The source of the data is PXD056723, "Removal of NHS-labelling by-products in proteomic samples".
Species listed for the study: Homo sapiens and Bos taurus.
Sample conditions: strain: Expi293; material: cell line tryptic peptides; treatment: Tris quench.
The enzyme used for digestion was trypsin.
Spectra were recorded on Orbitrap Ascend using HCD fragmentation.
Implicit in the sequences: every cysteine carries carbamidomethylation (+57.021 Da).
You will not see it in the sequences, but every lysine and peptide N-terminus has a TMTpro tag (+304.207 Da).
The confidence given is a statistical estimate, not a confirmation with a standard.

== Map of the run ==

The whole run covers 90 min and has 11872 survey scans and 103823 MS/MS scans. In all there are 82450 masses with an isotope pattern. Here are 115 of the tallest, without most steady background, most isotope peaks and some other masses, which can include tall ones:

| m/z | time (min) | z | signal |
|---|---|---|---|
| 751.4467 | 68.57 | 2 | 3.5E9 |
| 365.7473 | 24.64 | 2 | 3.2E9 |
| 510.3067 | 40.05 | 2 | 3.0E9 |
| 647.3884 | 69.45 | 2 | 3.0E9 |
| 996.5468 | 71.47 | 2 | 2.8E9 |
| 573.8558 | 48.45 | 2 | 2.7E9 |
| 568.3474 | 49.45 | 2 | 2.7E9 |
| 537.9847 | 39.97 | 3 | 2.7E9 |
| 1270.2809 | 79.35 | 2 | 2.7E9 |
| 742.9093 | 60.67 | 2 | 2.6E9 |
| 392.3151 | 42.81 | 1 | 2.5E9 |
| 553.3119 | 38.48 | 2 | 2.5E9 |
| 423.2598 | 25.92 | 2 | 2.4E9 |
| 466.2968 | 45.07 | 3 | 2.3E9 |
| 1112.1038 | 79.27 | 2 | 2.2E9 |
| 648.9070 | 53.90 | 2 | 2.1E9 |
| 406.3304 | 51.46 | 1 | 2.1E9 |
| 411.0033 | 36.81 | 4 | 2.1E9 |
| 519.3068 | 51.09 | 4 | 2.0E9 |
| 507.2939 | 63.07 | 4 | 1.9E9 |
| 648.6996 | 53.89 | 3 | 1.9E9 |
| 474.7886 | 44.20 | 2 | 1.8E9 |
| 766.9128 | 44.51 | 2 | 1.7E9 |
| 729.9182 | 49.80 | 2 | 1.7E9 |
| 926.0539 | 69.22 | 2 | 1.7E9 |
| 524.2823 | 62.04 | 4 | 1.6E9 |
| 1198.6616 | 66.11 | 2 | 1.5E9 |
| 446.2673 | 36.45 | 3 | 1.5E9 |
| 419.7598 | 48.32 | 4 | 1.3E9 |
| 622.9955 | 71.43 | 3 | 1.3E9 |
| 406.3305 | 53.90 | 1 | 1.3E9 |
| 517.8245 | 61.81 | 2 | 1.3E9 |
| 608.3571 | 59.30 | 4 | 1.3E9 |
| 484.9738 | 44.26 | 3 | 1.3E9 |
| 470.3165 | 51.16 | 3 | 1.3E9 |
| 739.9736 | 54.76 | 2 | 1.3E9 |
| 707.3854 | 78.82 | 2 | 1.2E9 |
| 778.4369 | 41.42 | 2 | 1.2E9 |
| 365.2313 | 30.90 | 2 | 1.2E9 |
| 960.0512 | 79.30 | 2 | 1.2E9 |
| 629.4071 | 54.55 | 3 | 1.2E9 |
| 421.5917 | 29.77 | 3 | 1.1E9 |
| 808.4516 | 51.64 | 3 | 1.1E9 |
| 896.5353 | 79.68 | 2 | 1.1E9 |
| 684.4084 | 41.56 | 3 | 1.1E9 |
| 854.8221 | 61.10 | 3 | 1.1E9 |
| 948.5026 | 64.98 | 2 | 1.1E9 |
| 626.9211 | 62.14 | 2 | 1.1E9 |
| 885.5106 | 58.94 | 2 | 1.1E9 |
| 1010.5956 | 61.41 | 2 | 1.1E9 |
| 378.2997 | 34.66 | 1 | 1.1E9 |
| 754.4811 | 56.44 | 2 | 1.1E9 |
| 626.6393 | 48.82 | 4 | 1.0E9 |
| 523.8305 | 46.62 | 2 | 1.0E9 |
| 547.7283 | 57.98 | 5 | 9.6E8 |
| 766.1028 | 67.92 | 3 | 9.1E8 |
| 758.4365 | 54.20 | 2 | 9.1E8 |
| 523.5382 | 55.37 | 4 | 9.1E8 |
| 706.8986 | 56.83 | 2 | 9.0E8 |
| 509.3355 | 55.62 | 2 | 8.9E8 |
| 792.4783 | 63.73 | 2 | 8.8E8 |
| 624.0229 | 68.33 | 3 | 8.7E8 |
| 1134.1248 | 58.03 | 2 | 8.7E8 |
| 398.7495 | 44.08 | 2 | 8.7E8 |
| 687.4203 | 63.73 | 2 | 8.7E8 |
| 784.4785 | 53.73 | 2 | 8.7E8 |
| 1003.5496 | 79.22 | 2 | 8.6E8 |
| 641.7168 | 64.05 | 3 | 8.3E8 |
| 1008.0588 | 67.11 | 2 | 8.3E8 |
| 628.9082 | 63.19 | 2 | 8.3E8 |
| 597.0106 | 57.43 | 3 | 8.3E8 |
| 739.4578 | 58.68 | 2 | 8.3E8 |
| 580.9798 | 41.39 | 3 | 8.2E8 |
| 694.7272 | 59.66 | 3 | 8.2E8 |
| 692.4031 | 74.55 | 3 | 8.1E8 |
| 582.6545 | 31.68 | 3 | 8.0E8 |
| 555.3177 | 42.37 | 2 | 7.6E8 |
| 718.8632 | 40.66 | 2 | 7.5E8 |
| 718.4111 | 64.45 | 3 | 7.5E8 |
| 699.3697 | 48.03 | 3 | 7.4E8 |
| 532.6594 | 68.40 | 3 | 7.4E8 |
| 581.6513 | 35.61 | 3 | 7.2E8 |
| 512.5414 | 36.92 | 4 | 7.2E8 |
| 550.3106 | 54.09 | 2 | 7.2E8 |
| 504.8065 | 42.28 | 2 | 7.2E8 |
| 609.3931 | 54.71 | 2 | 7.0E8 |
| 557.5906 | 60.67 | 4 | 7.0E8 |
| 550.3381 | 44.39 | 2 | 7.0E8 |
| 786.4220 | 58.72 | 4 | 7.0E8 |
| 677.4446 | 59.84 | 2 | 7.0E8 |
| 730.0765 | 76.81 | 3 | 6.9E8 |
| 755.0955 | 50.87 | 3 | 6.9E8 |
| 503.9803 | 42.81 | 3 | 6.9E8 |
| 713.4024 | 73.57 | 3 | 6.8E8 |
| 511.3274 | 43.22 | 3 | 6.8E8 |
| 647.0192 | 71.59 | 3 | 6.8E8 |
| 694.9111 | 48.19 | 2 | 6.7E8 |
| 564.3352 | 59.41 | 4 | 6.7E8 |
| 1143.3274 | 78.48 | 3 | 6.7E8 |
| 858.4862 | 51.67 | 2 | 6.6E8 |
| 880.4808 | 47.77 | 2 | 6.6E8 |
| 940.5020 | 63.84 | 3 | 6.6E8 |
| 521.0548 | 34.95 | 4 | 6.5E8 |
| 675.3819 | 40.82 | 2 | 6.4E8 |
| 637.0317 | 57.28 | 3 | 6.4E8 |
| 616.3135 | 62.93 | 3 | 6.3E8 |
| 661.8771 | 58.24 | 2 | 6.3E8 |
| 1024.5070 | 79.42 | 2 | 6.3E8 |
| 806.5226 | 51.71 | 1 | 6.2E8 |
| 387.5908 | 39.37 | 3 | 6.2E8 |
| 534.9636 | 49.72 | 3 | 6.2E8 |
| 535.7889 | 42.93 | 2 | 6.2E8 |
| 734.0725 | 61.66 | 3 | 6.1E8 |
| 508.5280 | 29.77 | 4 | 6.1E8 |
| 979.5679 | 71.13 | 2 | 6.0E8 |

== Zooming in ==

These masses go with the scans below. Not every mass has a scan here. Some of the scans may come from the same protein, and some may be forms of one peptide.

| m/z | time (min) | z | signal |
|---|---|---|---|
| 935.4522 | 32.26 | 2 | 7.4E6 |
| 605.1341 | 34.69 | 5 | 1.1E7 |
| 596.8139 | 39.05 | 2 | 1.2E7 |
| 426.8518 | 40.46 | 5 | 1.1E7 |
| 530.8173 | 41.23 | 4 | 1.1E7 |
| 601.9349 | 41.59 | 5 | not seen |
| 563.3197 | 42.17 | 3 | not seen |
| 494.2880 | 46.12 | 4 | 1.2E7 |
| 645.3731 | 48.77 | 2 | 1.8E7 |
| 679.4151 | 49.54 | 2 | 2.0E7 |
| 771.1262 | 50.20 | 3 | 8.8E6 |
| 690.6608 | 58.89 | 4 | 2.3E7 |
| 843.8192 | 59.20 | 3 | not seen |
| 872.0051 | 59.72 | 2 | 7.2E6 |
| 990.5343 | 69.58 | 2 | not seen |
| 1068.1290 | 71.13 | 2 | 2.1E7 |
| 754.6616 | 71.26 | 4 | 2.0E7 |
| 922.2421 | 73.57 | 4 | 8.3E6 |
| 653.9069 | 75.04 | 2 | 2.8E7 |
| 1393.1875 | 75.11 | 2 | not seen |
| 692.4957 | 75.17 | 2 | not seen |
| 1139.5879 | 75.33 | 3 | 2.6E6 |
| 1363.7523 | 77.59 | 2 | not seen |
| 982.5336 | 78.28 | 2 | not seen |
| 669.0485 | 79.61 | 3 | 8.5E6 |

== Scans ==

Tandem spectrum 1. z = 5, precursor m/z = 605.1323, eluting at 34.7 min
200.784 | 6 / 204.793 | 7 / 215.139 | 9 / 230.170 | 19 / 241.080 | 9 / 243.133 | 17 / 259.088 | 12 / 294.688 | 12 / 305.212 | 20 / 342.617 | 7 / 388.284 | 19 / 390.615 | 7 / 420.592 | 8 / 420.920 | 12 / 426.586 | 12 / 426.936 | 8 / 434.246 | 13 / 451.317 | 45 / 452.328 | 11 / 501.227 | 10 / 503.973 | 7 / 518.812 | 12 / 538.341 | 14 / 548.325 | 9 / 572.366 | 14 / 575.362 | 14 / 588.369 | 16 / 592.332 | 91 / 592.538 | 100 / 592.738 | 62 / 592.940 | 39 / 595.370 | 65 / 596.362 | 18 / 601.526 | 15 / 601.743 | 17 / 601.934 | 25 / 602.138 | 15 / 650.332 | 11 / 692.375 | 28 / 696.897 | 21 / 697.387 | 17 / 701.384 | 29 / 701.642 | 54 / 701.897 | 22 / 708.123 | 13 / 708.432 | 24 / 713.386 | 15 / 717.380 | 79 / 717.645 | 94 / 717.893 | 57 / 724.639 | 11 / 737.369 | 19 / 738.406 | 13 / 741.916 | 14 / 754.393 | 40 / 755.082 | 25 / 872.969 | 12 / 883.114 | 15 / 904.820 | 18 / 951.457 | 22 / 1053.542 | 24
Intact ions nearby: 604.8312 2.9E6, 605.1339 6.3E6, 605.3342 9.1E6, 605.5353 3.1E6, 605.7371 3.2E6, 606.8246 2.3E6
Best candidate: ESESVDKVM[Oxidation]DQKEHK, 99%
Protein: Heterogeneous nuclear ribonucleoprotein D0 (HNRNPD, Q14103)
Peak labels: 294.69 -> y2(2+), 305.21 -> tag ion, 434.25 -> b1, 451.32 -> y1, 575.36 -> y4(2+), 588.37 -> y2, 592.33 -> precursor-CH4SO(5+), 592.54 -> precursor-CH4SO(5+) 13C, 592.74 -> precursor-CH4SO(5+) 13C2, 592.94 -> precursor-CH4SO(5+) 13C3, 601.53 -> precursor-H2O(5+), 601.74 -> precursor-NH3(5+), 650.33 -> b3, 692.38 -> b7(2+), 696.90 -> y6(2+), 737.37 -> b4, 741.92 -> b8(2+), 951.46 -> b6

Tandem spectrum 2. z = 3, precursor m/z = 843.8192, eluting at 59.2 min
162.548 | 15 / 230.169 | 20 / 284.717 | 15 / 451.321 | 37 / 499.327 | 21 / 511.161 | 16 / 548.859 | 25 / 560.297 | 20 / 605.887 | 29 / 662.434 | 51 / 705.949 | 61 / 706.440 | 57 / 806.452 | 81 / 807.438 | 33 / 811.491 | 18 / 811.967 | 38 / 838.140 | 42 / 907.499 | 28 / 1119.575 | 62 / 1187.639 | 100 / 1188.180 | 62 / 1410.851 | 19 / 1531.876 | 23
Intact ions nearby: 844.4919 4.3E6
Best candidate: KIFVGGLSPDTPEEK, 90%
Protein: Heterogeneous nuclear ribonucleoprotein D0 (HNRNPD, Q14103)
Peak labels: 451.32 -> y1, 499.33 -> b3(2+), 548.86 -> b4(2+), 560.30 -> y7(2+), 605.89 -> b6(2+), 662.43 -> b7(2+), 705.95 -> b8(2+), 806.45 -> y4, 838.14 -> precursor-NH3(3+), 907.50 -> y5, 1119.58 -> y7

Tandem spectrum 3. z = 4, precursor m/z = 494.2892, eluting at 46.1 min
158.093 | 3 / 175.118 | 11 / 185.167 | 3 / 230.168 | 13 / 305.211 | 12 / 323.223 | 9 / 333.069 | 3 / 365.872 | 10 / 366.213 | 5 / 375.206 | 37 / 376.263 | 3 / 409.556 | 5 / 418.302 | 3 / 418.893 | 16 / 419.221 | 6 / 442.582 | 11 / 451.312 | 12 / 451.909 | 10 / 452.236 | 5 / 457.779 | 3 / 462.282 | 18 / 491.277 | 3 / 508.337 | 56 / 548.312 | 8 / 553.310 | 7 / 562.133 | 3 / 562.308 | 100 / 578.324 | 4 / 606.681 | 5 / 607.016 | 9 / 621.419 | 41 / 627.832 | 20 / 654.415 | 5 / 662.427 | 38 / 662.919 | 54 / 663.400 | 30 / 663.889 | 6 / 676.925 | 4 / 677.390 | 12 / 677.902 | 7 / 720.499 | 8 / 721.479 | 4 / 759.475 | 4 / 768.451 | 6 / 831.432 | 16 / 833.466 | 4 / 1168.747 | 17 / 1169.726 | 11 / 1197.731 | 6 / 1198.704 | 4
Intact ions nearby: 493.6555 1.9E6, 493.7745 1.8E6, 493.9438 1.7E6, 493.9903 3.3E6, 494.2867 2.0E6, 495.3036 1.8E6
Best candidate: LRAEPDHMVLGK, 99%
Protein: Isoleucine--tRNA ligase, cytoplasmic (IARS1, P41252)
Peak labels: 305.21 -> tag ion, 323.22 -> b3(2+), 375.21 -> b7(3+), 418.30 -> b1, 418.89 -> b8(3+), 451.31 -> y1, 451.91 -> b9(3+), 508.34 -> y2, 553.31 -> b7-H2O(2+), 562.31 -> b7(2+), 621.42 -> y3, 627.83 -> b8(2+), 720.50 -> y4

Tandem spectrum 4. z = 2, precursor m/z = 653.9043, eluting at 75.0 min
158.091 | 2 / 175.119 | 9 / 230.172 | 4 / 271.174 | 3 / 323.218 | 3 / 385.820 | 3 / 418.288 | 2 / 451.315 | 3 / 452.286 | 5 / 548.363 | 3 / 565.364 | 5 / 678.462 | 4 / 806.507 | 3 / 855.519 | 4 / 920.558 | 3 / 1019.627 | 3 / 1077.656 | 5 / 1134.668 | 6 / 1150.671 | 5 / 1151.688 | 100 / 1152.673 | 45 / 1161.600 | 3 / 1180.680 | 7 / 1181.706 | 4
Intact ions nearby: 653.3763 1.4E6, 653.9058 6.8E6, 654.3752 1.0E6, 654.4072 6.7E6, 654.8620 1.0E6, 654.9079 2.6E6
Best candidate: FLIQNVLR, 99%
Protein: Isoleucine--tRNA ligase, cytoplasmic (IARS1, P41252)
Peak labels: 158.09 -> y1-NH3, 175.12 -> y1, 271.17 -> y2-NH3, 452.29 -> b1, 565.36 -> b2, 678.46 -> b3, 806.51 -> b4, 920.56 -> b5, 1019.63 -> b6

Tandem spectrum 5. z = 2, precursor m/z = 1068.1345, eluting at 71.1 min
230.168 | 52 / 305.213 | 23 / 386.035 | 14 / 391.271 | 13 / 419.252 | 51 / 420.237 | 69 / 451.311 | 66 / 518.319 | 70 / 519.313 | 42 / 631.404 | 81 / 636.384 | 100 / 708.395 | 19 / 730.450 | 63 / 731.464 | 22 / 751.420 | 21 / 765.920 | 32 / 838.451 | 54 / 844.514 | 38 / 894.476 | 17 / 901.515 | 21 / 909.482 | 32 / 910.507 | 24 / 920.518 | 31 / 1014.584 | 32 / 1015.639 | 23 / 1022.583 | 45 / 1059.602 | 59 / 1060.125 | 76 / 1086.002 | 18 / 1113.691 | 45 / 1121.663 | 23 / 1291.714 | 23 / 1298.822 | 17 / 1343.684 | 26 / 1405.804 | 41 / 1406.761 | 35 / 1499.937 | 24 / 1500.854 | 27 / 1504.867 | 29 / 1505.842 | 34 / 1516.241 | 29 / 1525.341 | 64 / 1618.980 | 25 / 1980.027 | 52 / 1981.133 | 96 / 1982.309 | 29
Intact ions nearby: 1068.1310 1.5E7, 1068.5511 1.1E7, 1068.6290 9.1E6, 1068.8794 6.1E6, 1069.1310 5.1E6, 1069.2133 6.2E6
Best candidate: NVIVNGLVLASDGQK, 99%
Protein: Isoleucine--tRNA ligase, cytoplasmic (IARS1, P41252)
Peak labels: 305.21 -> tag ion, 419.25 -> b1, 451.31 -> y1, 518.32 -> b2, 631.40 -> b3, 636.38 -> y3, 751.42 -> y4, 838.45 -> y5, 844.51 -> b5, 909.48 -> y6, 1022.58 -> y7, 1059.60 -> precursor-NH3(2+), 1113.69 -> b8, 1121.66 -> y8, 1405.80 -> y11, 1504.87 -> y12

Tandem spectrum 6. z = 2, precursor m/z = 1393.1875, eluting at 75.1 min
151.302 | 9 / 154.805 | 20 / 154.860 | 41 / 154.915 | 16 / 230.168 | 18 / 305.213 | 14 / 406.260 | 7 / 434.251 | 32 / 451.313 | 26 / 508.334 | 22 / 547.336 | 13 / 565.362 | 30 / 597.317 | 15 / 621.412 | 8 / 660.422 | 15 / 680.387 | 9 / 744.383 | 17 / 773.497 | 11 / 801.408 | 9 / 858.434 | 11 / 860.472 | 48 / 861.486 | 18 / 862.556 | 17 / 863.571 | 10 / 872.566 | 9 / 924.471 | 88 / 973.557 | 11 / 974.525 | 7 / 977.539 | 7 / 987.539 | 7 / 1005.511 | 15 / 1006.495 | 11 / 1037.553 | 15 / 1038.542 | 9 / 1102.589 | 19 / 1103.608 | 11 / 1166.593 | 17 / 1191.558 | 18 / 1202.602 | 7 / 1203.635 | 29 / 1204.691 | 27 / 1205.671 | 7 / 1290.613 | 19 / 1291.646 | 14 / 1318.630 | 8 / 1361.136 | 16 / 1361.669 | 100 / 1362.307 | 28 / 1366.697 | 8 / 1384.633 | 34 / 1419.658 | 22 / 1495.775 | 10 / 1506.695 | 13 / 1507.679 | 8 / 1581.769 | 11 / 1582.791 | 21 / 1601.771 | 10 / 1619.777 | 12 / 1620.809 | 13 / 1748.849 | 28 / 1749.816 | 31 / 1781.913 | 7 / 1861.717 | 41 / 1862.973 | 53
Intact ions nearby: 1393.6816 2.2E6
Best candidate: EYFGGFGEVESIELPM[Oxidation]DNK, 99%
Protein: Heterogeneous nuclear ribonucleoprotein D0 (HNRNPD, Q14103)
Peak labels: 305.21 -> tag ion, 406.26 -> a1, 434.25 -> b1, 451.31 -> y1, 565.36 -> y2, 597.32 -> b2, 680.39 -> y3, 744.38 -> b3, 801.41 -> b4, 858.43 -> b5, 860.47 -> y5-CH4SO, 924.47 -> y5, 973.56 -> y6-CH4SO, 1005.51 -> b6, 1037.55 -> y6, 1166.59 -> y7, 1191.56 -> b8, 1290.61 -> b9, 1366.70 -> y9, 1419.66 -> b10, 1495.78 -> y10, 1506.70 -> b11, 1601.77 -> b12-H2O, 1619.78 -> b12, 1748.85 -> b13

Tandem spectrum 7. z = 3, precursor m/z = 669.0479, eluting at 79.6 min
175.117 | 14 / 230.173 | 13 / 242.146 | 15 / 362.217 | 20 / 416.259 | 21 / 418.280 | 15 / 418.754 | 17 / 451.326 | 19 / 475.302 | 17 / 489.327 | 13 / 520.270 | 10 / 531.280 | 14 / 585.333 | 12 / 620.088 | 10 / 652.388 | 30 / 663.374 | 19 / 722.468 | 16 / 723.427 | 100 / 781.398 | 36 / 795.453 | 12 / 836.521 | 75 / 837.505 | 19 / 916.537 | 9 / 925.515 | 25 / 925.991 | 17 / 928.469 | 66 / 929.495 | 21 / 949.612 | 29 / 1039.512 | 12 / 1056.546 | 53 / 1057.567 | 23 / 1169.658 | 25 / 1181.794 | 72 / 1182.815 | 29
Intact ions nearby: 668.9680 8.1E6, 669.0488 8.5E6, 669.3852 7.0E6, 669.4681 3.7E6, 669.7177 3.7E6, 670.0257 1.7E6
Best candidate: LAYAIIQFLHDQLR, 99%
Protein: Small glutamine-rich tetratricopeptide repeat-containing protein alpha (SGTA, O43765)
Peak labels: 175.12 -> y1, 242.15 -> int. IQ, 416.26 -> y3, 489.33 -> b2, 520.27 -> y8-NH3(2+), 531.28 -> y4, 585.33 -> y9(2+), 652.39 -> b3, 663.37 -> precursor-NH3(3+), 723.43 -> b4, 795.45 -> b11(2+), 836.52 -> b5, 949.61 -> b6, 1039.51 -> y8-NH3, 1056.55 -> y8, 1169.66 -> y9

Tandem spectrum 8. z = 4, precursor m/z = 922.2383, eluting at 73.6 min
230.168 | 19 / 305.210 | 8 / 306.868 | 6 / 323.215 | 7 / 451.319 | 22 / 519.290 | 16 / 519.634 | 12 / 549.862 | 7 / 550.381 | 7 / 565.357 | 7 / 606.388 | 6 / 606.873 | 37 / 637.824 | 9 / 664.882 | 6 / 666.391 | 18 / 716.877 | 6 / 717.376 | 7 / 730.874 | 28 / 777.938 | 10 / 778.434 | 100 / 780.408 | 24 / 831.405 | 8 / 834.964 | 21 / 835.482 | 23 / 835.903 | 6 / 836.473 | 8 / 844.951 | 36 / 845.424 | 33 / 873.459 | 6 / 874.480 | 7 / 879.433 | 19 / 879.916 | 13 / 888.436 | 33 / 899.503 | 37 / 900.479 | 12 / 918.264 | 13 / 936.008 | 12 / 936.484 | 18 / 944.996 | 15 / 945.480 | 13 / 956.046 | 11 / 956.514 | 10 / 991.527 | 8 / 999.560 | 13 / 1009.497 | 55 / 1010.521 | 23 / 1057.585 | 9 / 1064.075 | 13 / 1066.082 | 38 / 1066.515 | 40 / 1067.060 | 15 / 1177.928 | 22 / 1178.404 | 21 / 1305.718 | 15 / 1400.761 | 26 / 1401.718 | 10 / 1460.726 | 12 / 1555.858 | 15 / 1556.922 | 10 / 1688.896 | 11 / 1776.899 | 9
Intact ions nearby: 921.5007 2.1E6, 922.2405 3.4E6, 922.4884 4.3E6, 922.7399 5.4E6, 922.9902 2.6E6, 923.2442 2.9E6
Best candidate: IREYFGGFGEVESIELPMDNKTNK, 90%
Protein: Heterogeneous nuclear ribonucleoprotein D0 (HNRNPD, Q14103)
Peak labels: 305.21 -> tag ion, 451.32 -> y1, 519.29 -> y8(3+), 549.86 -> y4(2+), 565.36 -> y2, 606.87 -> y5(2+), 730.87 -> b10(2+), 778.43 -> y8(2+), 780.41 -> b11(2+), 834.96 -> y9(2+), 844.95 -> b12(2+), 879.43 -> b13-H2O(2+), 879.92 -> b13-NH3(2+), 888.44 -> b13(2+), 899.50 -> y10(2+), 936.48 -> b14-NH3(2+), 945.00 -> b14(2+), 956.05 -> y11(2+), 999.56 -> y12(2+), 1009.50 -> b15(2+), 1064.08 -> y13(2+), 1401.72 -> y20-H2O(2+), 1460.73 -> b10, 1555.86 -> y8

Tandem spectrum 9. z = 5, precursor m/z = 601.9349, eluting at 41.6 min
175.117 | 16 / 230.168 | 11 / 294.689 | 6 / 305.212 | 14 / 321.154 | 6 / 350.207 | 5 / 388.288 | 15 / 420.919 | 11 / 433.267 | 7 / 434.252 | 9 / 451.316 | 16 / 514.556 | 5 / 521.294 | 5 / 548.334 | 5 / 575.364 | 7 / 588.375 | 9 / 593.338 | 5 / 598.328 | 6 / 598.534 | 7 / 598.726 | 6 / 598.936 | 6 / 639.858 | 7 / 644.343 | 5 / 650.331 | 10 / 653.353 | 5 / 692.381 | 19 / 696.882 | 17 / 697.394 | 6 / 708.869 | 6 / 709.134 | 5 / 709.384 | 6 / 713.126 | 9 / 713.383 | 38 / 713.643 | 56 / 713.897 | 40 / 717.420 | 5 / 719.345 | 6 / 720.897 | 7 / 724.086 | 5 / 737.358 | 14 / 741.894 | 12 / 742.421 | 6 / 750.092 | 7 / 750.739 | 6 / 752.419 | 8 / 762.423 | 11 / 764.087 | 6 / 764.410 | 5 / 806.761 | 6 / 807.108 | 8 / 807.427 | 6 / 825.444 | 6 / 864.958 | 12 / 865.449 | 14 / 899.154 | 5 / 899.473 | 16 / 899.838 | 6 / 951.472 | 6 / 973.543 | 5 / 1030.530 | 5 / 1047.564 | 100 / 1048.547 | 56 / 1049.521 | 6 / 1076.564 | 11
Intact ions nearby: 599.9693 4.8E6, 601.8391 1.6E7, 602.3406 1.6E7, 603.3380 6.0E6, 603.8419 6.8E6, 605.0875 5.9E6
Against scan 1, this peptide measures about 15.99 Da lighter. Recurring here: scan 1's b3, b4, b6, b7(2+), y1, y2, y2(2+) and y4(2+).
Best candidate: ESESVDKVMDQKEHK, 99%
Protein: Heterogeneous nuclear ribonucleoprotein D0 (HNRNPD, Q14103)
Peak labels: 294.69 -> y2(2+), 305.21 -> tag ion, 350.21 -> y3-H2O(2+), 434.25 -> b1, 451.32 -> y1, 521.29 -> b2, 575.36 -> y4(2+), 588.38 -> y2, 598.33 -> precursor-H2O(5+), 598.53 -> precursor-NH3(5+), 650.33 -> b3, 692.38 -> b7(2+), 717.42 -> y3, 719.35 -> b4-H2O, 724.09 -> y10(3+), 737.36 -> b4, 762.42 -> y7(2+), 806.76 -> b13(3+), 807.43 -> b9(2+), 864.96 -> b10(2+), 951.47 -> b6

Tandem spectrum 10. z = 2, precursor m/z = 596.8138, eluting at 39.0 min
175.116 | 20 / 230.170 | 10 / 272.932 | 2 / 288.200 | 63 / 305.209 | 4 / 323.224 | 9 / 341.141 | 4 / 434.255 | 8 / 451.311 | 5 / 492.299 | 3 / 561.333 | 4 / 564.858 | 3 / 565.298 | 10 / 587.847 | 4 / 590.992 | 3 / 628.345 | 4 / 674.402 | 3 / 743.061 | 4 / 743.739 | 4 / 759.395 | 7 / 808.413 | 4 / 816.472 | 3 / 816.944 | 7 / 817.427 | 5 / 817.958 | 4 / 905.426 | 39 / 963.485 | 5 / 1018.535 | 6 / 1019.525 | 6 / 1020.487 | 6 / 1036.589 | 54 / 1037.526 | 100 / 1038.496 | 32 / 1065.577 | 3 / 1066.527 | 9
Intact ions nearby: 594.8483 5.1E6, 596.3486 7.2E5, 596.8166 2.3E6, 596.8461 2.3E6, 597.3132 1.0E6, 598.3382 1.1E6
Best candidate: EMPQDLR, 85%
Protein: Small glutamine-rich tetratricopeptide repeat-containing protein alpha (SGTA, O43765)
Peak labels: 175.12 -> y1, 288.20 -> y2, 434.26 -> b1, 565.30 -> b2, 628.35 -> y5, 759.40 -> y6, 905.43 -> b5, 1018.54 -> b6

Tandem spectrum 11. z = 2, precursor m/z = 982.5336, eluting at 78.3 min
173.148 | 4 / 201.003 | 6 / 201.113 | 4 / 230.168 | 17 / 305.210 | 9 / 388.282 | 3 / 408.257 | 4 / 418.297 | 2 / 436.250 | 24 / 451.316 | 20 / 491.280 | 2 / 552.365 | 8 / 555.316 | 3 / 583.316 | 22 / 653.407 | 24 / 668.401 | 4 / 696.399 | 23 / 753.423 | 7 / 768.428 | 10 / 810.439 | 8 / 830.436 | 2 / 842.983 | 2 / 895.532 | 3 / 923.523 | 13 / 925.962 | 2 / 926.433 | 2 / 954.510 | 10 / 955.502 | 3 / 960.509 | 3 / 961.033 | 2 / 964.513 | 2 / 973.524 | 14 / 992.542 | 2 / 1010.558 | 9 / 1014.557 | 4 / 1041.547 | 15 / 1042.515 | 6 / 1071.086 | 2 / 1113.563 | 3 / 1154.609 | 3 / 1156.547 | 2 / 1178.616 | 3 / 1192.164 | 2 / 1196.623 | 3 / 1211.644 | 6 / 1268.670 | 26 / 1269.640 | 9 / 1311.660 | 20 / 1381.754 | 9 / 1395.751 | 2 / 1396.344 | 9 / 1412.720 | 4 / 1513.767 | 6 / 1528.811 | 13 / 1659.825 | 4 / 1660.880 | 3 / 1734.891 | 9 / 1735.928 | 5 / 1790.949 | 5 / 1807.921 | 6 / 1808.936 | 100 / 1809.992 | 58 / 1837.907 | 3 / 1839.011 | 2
Best candidate: MFIGGLSWDTTK, 99%
Protein: Heterogeneous nuclear ribonucleoprotein D0 (HNRNPD, Q14103)
Peak labels: 305.21 -> tag ion, 408.26 -> a1, 436.25 -> b1, 451.32 -> y1, 552.37 -> y2, 555.32 -> a2, 583.32 -> b2, 653.41 -> y3, 668.40 -> a3, 696.40 -> b3, 753.42 -> b4, 768.43 -> y4, 810.44 -> b5, 895.53 -> a6, 923.52 -> b6, 954.51 -> y5, 973.52 -> precursor-H2O(2+), 992.54 -> b7-H2O, 1010.56 -> b7, 1041.55 -> y6, 1154.61 -> y7, 1178.62 -> b8-H2O, 1196.62 -> b8, 1211.64 -> y8, 1268.67 -> y9, 1311.66 -> b9, 1381.75 -> y10, 1412.72 -> b10, 1513.77 -> b11, 1528.81 -> y11

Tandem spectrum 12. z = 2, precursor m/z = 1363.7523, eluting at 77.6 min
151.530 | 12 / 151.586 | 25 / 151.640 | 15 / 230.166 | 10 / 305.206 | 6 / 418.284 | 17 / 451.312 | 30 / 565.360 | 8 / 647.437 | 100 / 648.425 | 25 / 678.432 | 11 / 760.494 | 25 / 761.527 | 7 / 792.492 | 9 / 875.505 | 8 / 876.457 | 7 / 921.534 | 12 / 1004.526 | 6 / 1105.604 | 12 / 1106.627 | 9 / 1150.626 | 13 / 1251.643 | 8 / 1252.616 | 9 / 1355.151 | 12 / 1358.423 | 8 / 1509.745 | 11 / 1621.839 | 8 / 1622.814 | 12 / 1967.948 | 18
Best candidate: LFLNETQTQEITEDIPVK, 90%
Protein: Isoleucine--tRNA ligase, cytoplasmic (IARS1, P41252)
Peak labels: 451.31 -> y1, 565.36 -> b2, 647.44 -> y3, 678.43 -> b3, 792.49 -> b4, 921.53 -> b5, 1150.63 -> b7, 1621.84 -> b11

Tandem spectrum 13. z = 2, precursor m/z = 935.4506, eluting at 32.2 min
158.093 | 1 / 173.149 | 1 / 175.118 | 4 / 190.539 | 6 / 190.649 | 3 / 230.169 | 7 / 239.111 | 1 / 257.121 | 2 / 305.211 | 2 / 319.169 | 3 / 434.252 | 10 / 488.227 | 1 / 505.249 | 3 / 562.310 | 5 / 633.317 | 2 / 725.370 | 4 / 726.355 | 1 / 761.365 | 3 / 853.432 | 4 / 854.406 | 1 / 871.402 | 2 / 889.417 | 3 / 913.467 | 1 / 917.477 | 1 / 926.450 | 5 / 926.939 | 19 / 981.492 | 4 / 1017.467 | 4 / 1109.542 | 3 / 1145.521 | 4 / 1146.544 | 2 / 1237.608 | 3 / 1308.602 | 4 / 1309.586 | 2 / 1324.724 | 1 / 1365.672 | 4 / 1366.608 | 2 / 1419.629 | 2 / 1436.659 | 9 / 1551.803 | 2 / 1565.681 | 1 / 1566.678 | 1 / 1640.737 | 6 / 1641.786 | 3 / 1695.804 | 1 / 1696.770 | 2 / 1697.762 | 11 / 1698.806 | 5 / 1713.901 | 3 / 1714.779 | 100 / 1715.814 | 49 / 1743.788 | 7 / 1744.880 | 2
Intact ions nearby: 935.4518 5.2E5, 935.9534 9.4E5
Best candidate: EQYQQQQQWGSR, 99%
Protein: Heterogeneous nuclear ribonucleoprotein D0 (HNRNPD, Q14103)
Peak labels: 158.09 -> y1-NH3, 175.12 -> y1, 305.21 -> tag ion, 319.17 -> y3, 434.25 -> b1, 488.23 -> y4-NH3, 505.25 -> y4, 562.31 -> b2, 633.32 -> y5, 725.37 -> b3, 761.37 -> y6, 853.43 -> b4, 871.40 -> y7-H2O, 889.42 -> y7, 926.45 -> precursor-H2O(2+), 926.94 -> precursor-NH3(2+), 981.49 -> b5, 1017.47 -> y8, 1109.54 -> b6, 1145.52 -> y9, 1237.61 -> b7, 1308.60 -> y10, 1365.67 -> b8, 1419.63 -> y11-NH3, 1436.66 -> y11, 1695.80 -> b11

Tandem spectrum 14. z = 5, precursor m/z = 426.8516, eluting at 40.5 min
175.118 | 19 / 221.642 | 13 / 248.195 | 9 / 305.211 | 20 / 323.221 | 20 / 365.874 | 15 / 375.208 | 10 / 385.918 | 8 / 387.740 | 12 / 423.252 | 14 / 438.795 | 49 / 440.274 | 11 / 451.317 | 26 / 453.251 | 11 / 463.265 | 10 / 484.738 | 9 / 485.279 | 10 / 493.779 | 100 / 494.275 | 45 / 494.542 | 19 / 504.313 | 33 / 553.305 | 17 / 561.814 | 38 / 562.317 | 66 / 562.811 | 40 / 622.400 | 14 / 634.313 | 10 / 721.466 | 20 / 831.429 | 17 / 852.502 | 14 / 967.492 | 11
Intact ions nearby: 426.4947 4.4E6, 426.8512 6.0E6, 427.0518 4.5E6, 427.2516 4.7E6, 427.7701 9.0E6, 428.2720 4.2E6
Against scan 3, the neutral mass is about 156.09 Da heavier. Recurring here: scan 3's b3(2+), b7(2+) and b7(3+).
Best candidate: LRAEPDHMVLGKR, 95%
Protein: Isoleucine--tRNA ligase, cytoplasmic (IARS1, P41252)
Peak labels: 175.12 -> y1, 305.21 -> tag ion, 323.22 -> b3(2+), 375.21 -> b7(3+), 387.74 -> b4(2+), 423.25 -> precursor-H2O(5+), 438.80 -> y5(2+), 493.78 -> b6(2+), 504.31 -> y6(2+), 553.31 -> b7-H2O(2+), 562.32 -> b7(2+)

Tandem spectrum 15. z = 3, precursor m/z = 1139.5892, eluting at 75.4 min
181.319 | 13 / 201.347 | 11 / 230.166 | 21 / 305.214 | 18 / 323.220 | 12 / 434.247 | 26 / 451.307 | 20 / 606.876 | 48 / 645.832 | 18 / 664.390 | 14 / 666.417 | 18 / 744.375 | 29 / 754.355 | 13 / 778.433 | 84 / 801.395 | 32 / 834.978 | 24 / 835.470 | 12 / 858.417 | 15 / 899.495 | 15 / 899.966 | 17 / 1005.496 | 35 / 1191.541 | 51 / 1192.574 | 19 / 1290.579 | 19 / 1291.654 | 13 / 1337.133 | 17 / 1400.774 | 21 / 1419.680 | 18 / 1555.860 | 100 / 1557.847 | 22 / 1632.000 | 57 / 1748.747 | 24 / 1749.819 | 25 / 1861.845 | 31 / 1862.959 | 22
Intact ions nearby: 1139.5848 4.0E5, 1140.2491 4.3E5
Relative to scan 8, this peptide measures about 269.18 Da lighter. The peaks in common include scan 8's y1, y5(2+), y8, y8(2+), y9(2+) and y10(2+). Moved by the same mass: scan 8's b10 to 1191.54 (b8 here).
Best candidate: EYFGGFGEVESIELPMDNKTNK, 99%
Protein: Heterogeneous nuclear ribonucleoprotein D0 (HNRNPD, Q14103)
Peak labels: 305.21 -> tag ion, 434.25 -> b1, 451.31 -> y1, 606.88 -> y5(2+), 664.39 -> y6(2+), 666.42 -> y3, 744.38 -> b3, 778.43 -> y8(2+), 801.40 -> b4, 834.98 -> y9(2+), 858.42 -> b5, 899.50 -> y10(2+), 1005.50 -> b6, 1191.54 -> b8, 1419.68 -> b10, 1555.86 -> y8

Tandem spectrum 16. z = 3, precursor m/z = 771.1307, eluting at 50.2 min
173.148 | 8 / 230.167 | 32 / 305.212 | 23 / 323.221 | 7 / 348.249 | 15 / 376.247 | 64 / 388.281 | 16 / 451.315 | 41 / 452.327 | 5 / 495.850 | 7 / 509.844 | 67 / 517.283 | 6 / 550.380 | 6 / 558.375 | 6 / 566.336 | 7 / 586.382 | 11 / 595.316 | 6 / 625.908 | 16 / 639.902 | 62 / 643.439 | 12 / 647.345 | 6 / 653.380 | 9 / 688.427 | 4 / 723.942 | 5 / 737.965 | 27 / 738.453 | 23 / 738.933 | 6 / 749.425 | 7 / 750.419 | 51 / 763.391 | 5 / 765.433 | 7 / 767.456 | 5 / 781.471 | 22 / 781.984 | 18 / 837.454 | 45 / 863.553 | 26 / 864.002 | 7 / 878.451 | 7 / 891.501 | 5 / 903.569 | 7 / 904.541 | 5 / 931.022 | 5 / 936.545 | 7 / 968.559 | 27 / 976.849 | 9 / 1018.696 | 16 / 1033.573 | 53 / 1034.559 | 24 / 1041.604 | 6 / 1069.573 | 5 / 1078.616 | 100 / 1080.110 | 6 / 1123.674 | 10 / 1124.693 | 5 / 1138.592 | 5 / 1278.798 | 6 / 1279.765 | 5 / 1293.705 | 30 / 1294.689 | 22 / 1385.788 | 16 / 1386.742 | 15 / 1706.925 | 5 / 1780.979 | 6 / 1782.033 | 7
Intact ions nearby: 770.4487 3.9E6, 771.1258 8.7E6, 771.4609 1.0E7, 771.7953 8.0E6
Best candidate: APLKPYPVSPSDK, 99%
Protein: Isoleucine--tRNA ligase, cytoplasmic (IARS1, P41252)
Peak labels: 305.21 -> tag ion, 348.25 -> a1, 376.25 -> b1, 451.32 -> y1, 509.84 -> b4(2+), 517.28 -> y7(2+), 558.38 -> b5(2+), 566.34 -> y2, 586.38 -> b3, 639.90 -> b6(2+), 643.44 -> int. PLK, 647.35 -> y9(2+), 653.38 -> y3, 688.43 -> b7(2+), 737.97 -> b8(2+), 750.42 -> y4, 781.47 -> b9(2+), 837.45 -> y5, 931.02 -> b12(2+), 936.55 -> y6, 968.56 -> y12(2+), 1018.70 -> b4, 1033.57 -> y7, 1278.80 -> b6, 1293.71 -> y9

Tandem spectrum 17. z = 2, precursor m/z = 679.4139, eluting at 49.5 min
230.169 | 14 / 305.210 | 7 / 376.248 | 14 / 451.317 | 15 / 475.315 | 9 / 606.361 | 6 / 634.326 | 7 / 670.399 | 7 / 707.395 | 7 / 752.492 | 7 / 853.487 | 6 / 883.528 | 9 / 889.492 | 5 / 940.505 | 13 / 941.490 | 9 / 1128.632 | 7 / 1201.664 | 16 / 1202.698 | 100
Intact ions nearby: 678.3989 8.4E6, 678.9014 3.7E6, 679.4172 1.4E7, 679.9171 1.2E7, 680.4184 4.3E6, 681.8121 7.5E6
Best candidate: AVMTSIK, 99%
Protein: Isoleucine--tRNA ligase, cytoplasmic (IARS1, P41252)
Peak labels: 305.21 -> tag ion, 376.25 -> b1, 451.32 -> y1, 475.32 -> b2, 606.36 -> b3, 670.40 -> precursor-H2O(2+), 707.40 -> b4, 752.49 -> y4, 883.53 -> y5, 889.49 -> b6-H2O

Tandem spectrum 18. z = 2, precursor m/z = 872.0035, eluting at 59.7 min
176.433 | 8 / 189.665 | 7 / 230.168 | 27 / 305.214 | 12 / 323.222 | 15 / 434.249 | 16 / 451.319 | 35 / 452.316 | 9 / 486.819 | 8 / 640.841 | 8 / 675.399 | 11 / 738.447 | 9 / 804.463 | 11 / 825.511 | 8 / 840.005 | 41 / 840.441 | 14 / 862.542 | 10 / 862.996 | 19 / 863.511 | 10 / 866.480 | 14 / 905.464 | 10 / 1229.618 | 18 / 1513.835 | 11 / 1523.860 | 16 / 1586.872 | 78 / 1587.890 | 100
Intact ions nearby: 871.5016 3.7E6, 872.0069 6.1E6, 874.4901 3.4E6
Best candidate: unidentified

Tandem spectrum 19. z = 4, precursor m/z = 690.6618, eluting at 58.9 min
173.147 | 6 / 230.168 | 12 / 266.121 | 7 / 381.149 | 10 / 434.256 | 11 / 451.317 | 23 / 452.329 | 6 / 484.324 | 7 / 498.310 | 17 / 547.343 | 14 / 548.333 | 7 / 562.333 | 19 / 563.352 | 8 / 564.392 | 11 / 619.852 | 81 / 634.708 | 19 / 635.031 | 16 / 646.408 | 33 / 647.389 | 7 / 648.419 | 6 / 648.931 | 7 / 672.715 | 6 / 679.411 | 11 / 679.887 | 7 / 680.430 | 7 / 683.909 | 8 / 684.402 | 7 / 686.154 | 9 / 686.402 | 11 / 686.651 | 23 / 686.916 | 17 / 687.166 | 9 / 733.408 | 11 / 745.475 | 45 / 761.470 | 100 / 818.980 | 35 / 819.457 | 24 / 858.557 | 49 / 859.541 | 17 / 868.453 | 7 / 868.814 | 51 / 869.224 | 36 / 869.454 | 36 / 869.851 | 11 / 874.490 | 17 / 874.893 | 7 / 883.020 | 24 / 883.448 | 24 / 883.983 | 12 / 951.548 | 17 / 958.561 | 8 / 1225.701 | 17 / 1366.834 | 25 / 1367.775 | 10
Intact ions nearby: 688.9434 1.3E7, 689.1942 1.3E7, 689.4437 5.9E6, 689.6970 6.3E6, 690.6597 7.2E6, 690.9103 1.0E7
Best candidate: EIVVIHQDPEALKDIK, 99%
Protein: Isoleucine--tRNA ligase, cytoplasmic (IARS1, P41252)
Peak labels: 266.12 -> int. HQ, 381.15 -> int. HQD, 434.26 -> b1, 451.32 -> y1, 498.31 -> b6(2+), 547.34 -> b2, 548.33 -> int. KD, 562.33 -> b7(2+), 564.39 -> y2, 619.85 -> b8(2+), 634.71 -> y11(3+), 646.41 -> b3, 648.42 -> y6(2+), 686.15 -> precursor-H2O(4+), 686.40 -> precursor-NH3(4+), 686.65 -> precursor-NH3(4+) 13C, 745.48 -> b4, 761.47 -> y8(2+), 818.98 -> y9(2+), 858.56 -> b5, 874.49 -> y10-NH3(2+), 883.02 -> y10(2+), 951.55 -> y11(2+)

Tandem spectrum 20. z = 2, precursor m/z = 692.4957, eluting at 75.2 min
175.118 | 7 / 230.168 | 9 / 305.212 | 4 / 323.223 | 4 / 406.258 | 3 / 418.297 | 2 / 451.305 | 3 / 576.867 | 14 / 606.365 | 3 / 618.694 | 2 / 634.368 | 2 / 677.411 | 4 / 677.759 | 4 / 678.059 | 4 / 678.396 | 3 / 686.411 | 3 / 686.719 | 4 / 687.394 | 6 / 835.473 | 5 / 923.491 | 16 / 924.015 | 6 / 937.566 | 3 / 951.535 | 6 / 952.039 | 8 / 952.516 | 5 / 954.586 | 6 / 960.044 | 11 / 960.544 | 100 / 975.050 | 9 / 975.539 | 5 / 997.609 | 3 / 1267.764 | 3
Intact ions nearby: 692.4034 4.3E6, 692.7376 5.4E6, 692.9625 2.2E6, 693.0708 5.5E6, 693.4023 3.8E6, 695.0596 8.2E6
Best candidate: LLLLLLLLR, 15%; LLLLLLILR, 15%
The I/L forms fit the peaks equally well.
Protein: Protein PBMUCL2 (HCG22, E2RYF7) (or a close relative), if the peptide is right
Peak labels (top candidate): 175.12 -> y1, 305.21 -> tag ion, 418.30 -> b1

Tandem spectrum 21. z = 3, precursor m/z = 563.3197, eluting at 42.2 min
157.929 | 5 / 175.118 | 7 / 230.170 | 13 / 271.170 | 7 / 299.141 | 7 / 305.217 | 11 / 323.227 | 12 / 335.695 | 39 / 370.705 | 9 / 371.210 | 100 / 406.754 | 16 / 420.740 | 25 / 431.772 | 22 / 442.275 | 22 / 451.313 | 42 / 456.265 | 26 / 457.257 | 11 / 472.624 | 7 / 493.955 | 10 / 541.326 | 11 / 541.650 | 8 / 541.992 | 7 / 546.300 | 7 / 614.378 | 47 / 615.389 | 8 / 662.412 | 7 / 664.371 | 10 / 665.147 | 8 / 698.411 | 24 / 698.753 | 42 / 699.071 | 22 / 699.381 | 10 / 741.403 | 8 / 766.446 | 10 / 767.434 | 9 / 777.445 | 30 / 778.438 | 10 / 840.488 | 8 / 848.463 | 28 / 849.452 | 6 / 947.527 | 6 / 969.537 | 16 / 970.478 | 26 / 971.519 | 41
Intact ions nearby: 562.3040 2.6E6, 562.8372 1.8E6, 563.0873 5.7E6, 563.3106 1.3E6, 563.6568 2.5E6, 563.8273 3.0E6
Best candidate: HVEAVAYYK, 99%
Protein: Small glutamine-rich tetratricopeptide repeat-containing protein alpha (SGTA, O43765)
Peak labels: 271.17 -> b2(2+), 335.70 -> b3(2+), 371.21 -> b4(2+), 420.74 -> b5(2+), 442.28 -> b1, 451.31 -> y1, 456.27 -> b6(2+), 614.38 -> y2, 741.40 -> b4, 777.45 -> y3, 840.49 -> b5, 848.46 -> y4

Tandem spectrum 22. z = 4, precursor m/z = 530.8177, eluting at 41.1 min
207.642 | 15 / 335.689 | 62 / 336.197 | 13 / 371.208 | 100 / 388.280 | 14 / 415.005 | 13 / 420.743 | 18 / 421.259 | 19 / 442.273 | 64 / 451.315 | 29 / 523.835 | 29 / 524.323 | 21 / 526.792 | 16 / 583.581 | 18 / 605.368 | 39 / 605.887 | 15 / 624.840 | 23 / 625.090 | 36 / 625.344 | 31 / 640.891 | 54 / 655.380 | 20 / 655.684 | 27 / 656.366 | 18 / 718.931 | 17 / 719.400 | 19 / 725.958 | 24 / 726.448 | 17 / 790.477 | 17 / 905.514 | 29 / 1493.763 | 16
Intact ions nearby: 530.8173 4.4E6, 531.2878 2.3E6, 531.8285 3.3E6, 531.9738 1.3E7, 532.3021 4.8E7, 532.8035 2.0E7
Against scan 21, the neutral mass is about 432.30 Da heavier. Recurring here: scan 21's b1, b3(2+), b4(2+), b5(2+) and y1.
Best candidate: HVEAVAYYKK, 99%
Protein: Small glutamine-rich tetratricopeptide repeat-containing protein alpha (SGTA, O43765)
Peak labels: 335.69 -> b3(2+), 371.21 -> b4(2+), 420.74 -> b5(2+), 442.27 -> b1, 451.32 -> y1, 523.84 -> y3(2+), 605.37 -> y4(2+), 640.89 -> y5(2+), 725.96 -> y7(2+), 790.48 -> y8(2+)

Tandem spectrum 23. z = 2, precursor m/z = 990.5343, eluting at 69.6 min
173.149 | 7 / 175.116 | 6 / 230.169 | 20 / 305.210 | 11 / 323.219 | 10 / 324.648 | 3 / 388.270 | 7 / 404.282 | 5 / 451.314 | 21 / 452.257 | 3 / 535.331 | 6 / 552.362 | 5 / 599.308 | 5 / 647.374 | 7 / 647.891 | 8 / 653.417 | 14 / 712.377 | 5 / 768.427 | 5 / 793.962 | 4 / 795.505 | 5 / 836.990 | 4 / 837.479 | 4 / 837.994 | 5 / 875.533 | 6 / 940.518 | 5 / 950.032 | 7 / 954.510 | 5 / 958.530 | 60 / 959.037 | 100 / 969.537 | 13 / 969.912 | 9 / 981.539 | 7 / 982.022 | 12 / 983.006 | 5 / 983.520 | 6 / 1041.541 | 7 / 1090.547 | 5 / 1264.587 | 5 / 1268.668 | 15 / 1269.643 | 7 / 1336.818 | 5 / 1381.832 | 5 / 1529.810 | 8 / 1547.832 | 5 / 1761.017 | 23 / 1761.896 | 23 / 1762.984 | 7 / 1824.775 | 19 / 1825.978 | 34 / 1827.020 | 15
Relative to scan 11, this peptide measures about 16.00 Da heavier. Recurring here: that scan's y1, y2, y3, y4, y5, y6 and y9. Shifted by that mass: scan 11's b2 to 599.31.
Best candidate: M[Oxidation]FIGGLSWDTTK, 99%
Protein: Heterogeneous nuclear ribonucleoprotein D0 (HNRNPD, Q14103)
Peak labels: 305.21 -> tag ion, 451.31 -> y1, 535.33 -> y2-NH3, 552.36 -> y2, 599.31 -> b2, 653.42 -> y3, 768.43 -> y4, 954.51 -> y5, 958.53 -> precursor-CH4SO(2+), 959.04 -> precursor-CH4SO(2+) 13C, 981.54 -> precursor-H2O(2+), 982.02 -> precursor-NH3(2+), 1041.54 -> y6, 1268.67 -> y9

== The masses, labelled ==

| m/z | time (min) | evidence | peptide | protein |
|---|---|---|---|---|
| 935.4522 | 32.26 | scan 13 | EQYQQQQQWGSR | HNRNPD |
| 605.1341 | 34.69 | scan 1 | ESESVDKVM[Oxidation]DQKEHK | HNRNPD |
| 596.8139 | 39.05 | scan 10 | EMPQDLR | SGTA |
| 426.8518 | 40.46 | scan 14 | LRAEPDHMVLGKR | IARS1 |
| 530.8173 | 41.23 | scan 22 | HVEAVAYYKK | SGTA |
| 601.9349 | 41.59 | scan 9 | ESESVDKVMDQKEHK | HNRNPD |
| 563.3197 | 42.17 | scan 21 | HVEAVAYYK | SGTA |
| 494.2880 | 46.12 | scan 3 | LRAEPDHMVLGK | IARS1 |
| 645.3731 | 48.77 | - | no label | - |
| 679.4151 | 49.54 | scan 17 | AVMTSIK | IARS1 |
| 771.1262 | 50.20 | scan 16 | APLKPYPVSPSDK | IARS1 |
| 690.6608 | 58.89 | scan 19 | EIVVIHQDPEALKDIK | IARS1 |
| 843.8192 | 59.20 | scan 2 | KIFVGGLSPDTPEEK | HNRNPD |
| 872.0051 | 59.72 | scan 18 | no label | - |
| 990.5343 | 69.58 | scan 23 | M[Oxidation]FIGGLSWDTTK | HNRNPD |
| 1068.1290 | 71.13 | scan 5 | NVIVNGLVLASDGQK | IARS1 |
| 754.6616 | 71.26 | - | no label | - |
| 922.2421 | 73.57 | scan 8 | IREYFGGFGEVESIELPMDNKTNK | HNRNPD |
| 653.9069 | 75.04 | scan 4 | FLIQNVLR | IARS1 |
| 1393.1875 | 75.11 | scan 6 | EYFGGFGEVESIELPM[Oxidation]DNK | HNRNPD |
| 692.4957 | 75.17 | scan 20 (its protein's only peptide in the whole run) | LLLLLLLLR (only a guess) | HCG22 (or a close relative), if the peptide is right (rests on one peptide) |
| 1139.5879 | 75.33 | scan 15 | EYFGGFGEVESIELPMDNKTNK | HNRNPD |
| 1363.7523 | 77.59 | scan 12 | LFLNETQTQEITEDIPVK | IARS1 |
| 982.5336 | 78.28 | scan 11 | MFIGGLSWDTTK | HNRNPD |
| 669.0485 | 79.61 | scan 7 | LAYAIIQFLHDQLR | SGTA |

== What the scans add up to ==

- Scans 1, 2, 6, 8, 9, 11, 13, 15 and 23: 7 peptides of Heterogeneous nuclear ribonucleoprotein D0 (HNRNPD, Q14103). These scans cover residues 99-110, 147-161, 183-221 and 261-272 of its 355 residues.
- Scans 3, 4, 5, 12, 14, 16, 17 and 19: 8 peptides of Isoleucine--tRNA ligase, cytoplasmic (IARS1, P41252). These scans cover residues 586-600, 662-669, 849-864, 892-904, 911-917, 1039-1051 and 1227-1244 of its 1262 residues.
- Scans 7, 10, 21 and 22: 4 peptides of Small glutamine-rich tetratricopeptide repeat-containing protein alpha (SGTA, O43765). These scans cover residues 7-20, 70-76 and 175-184 of its 313 residues.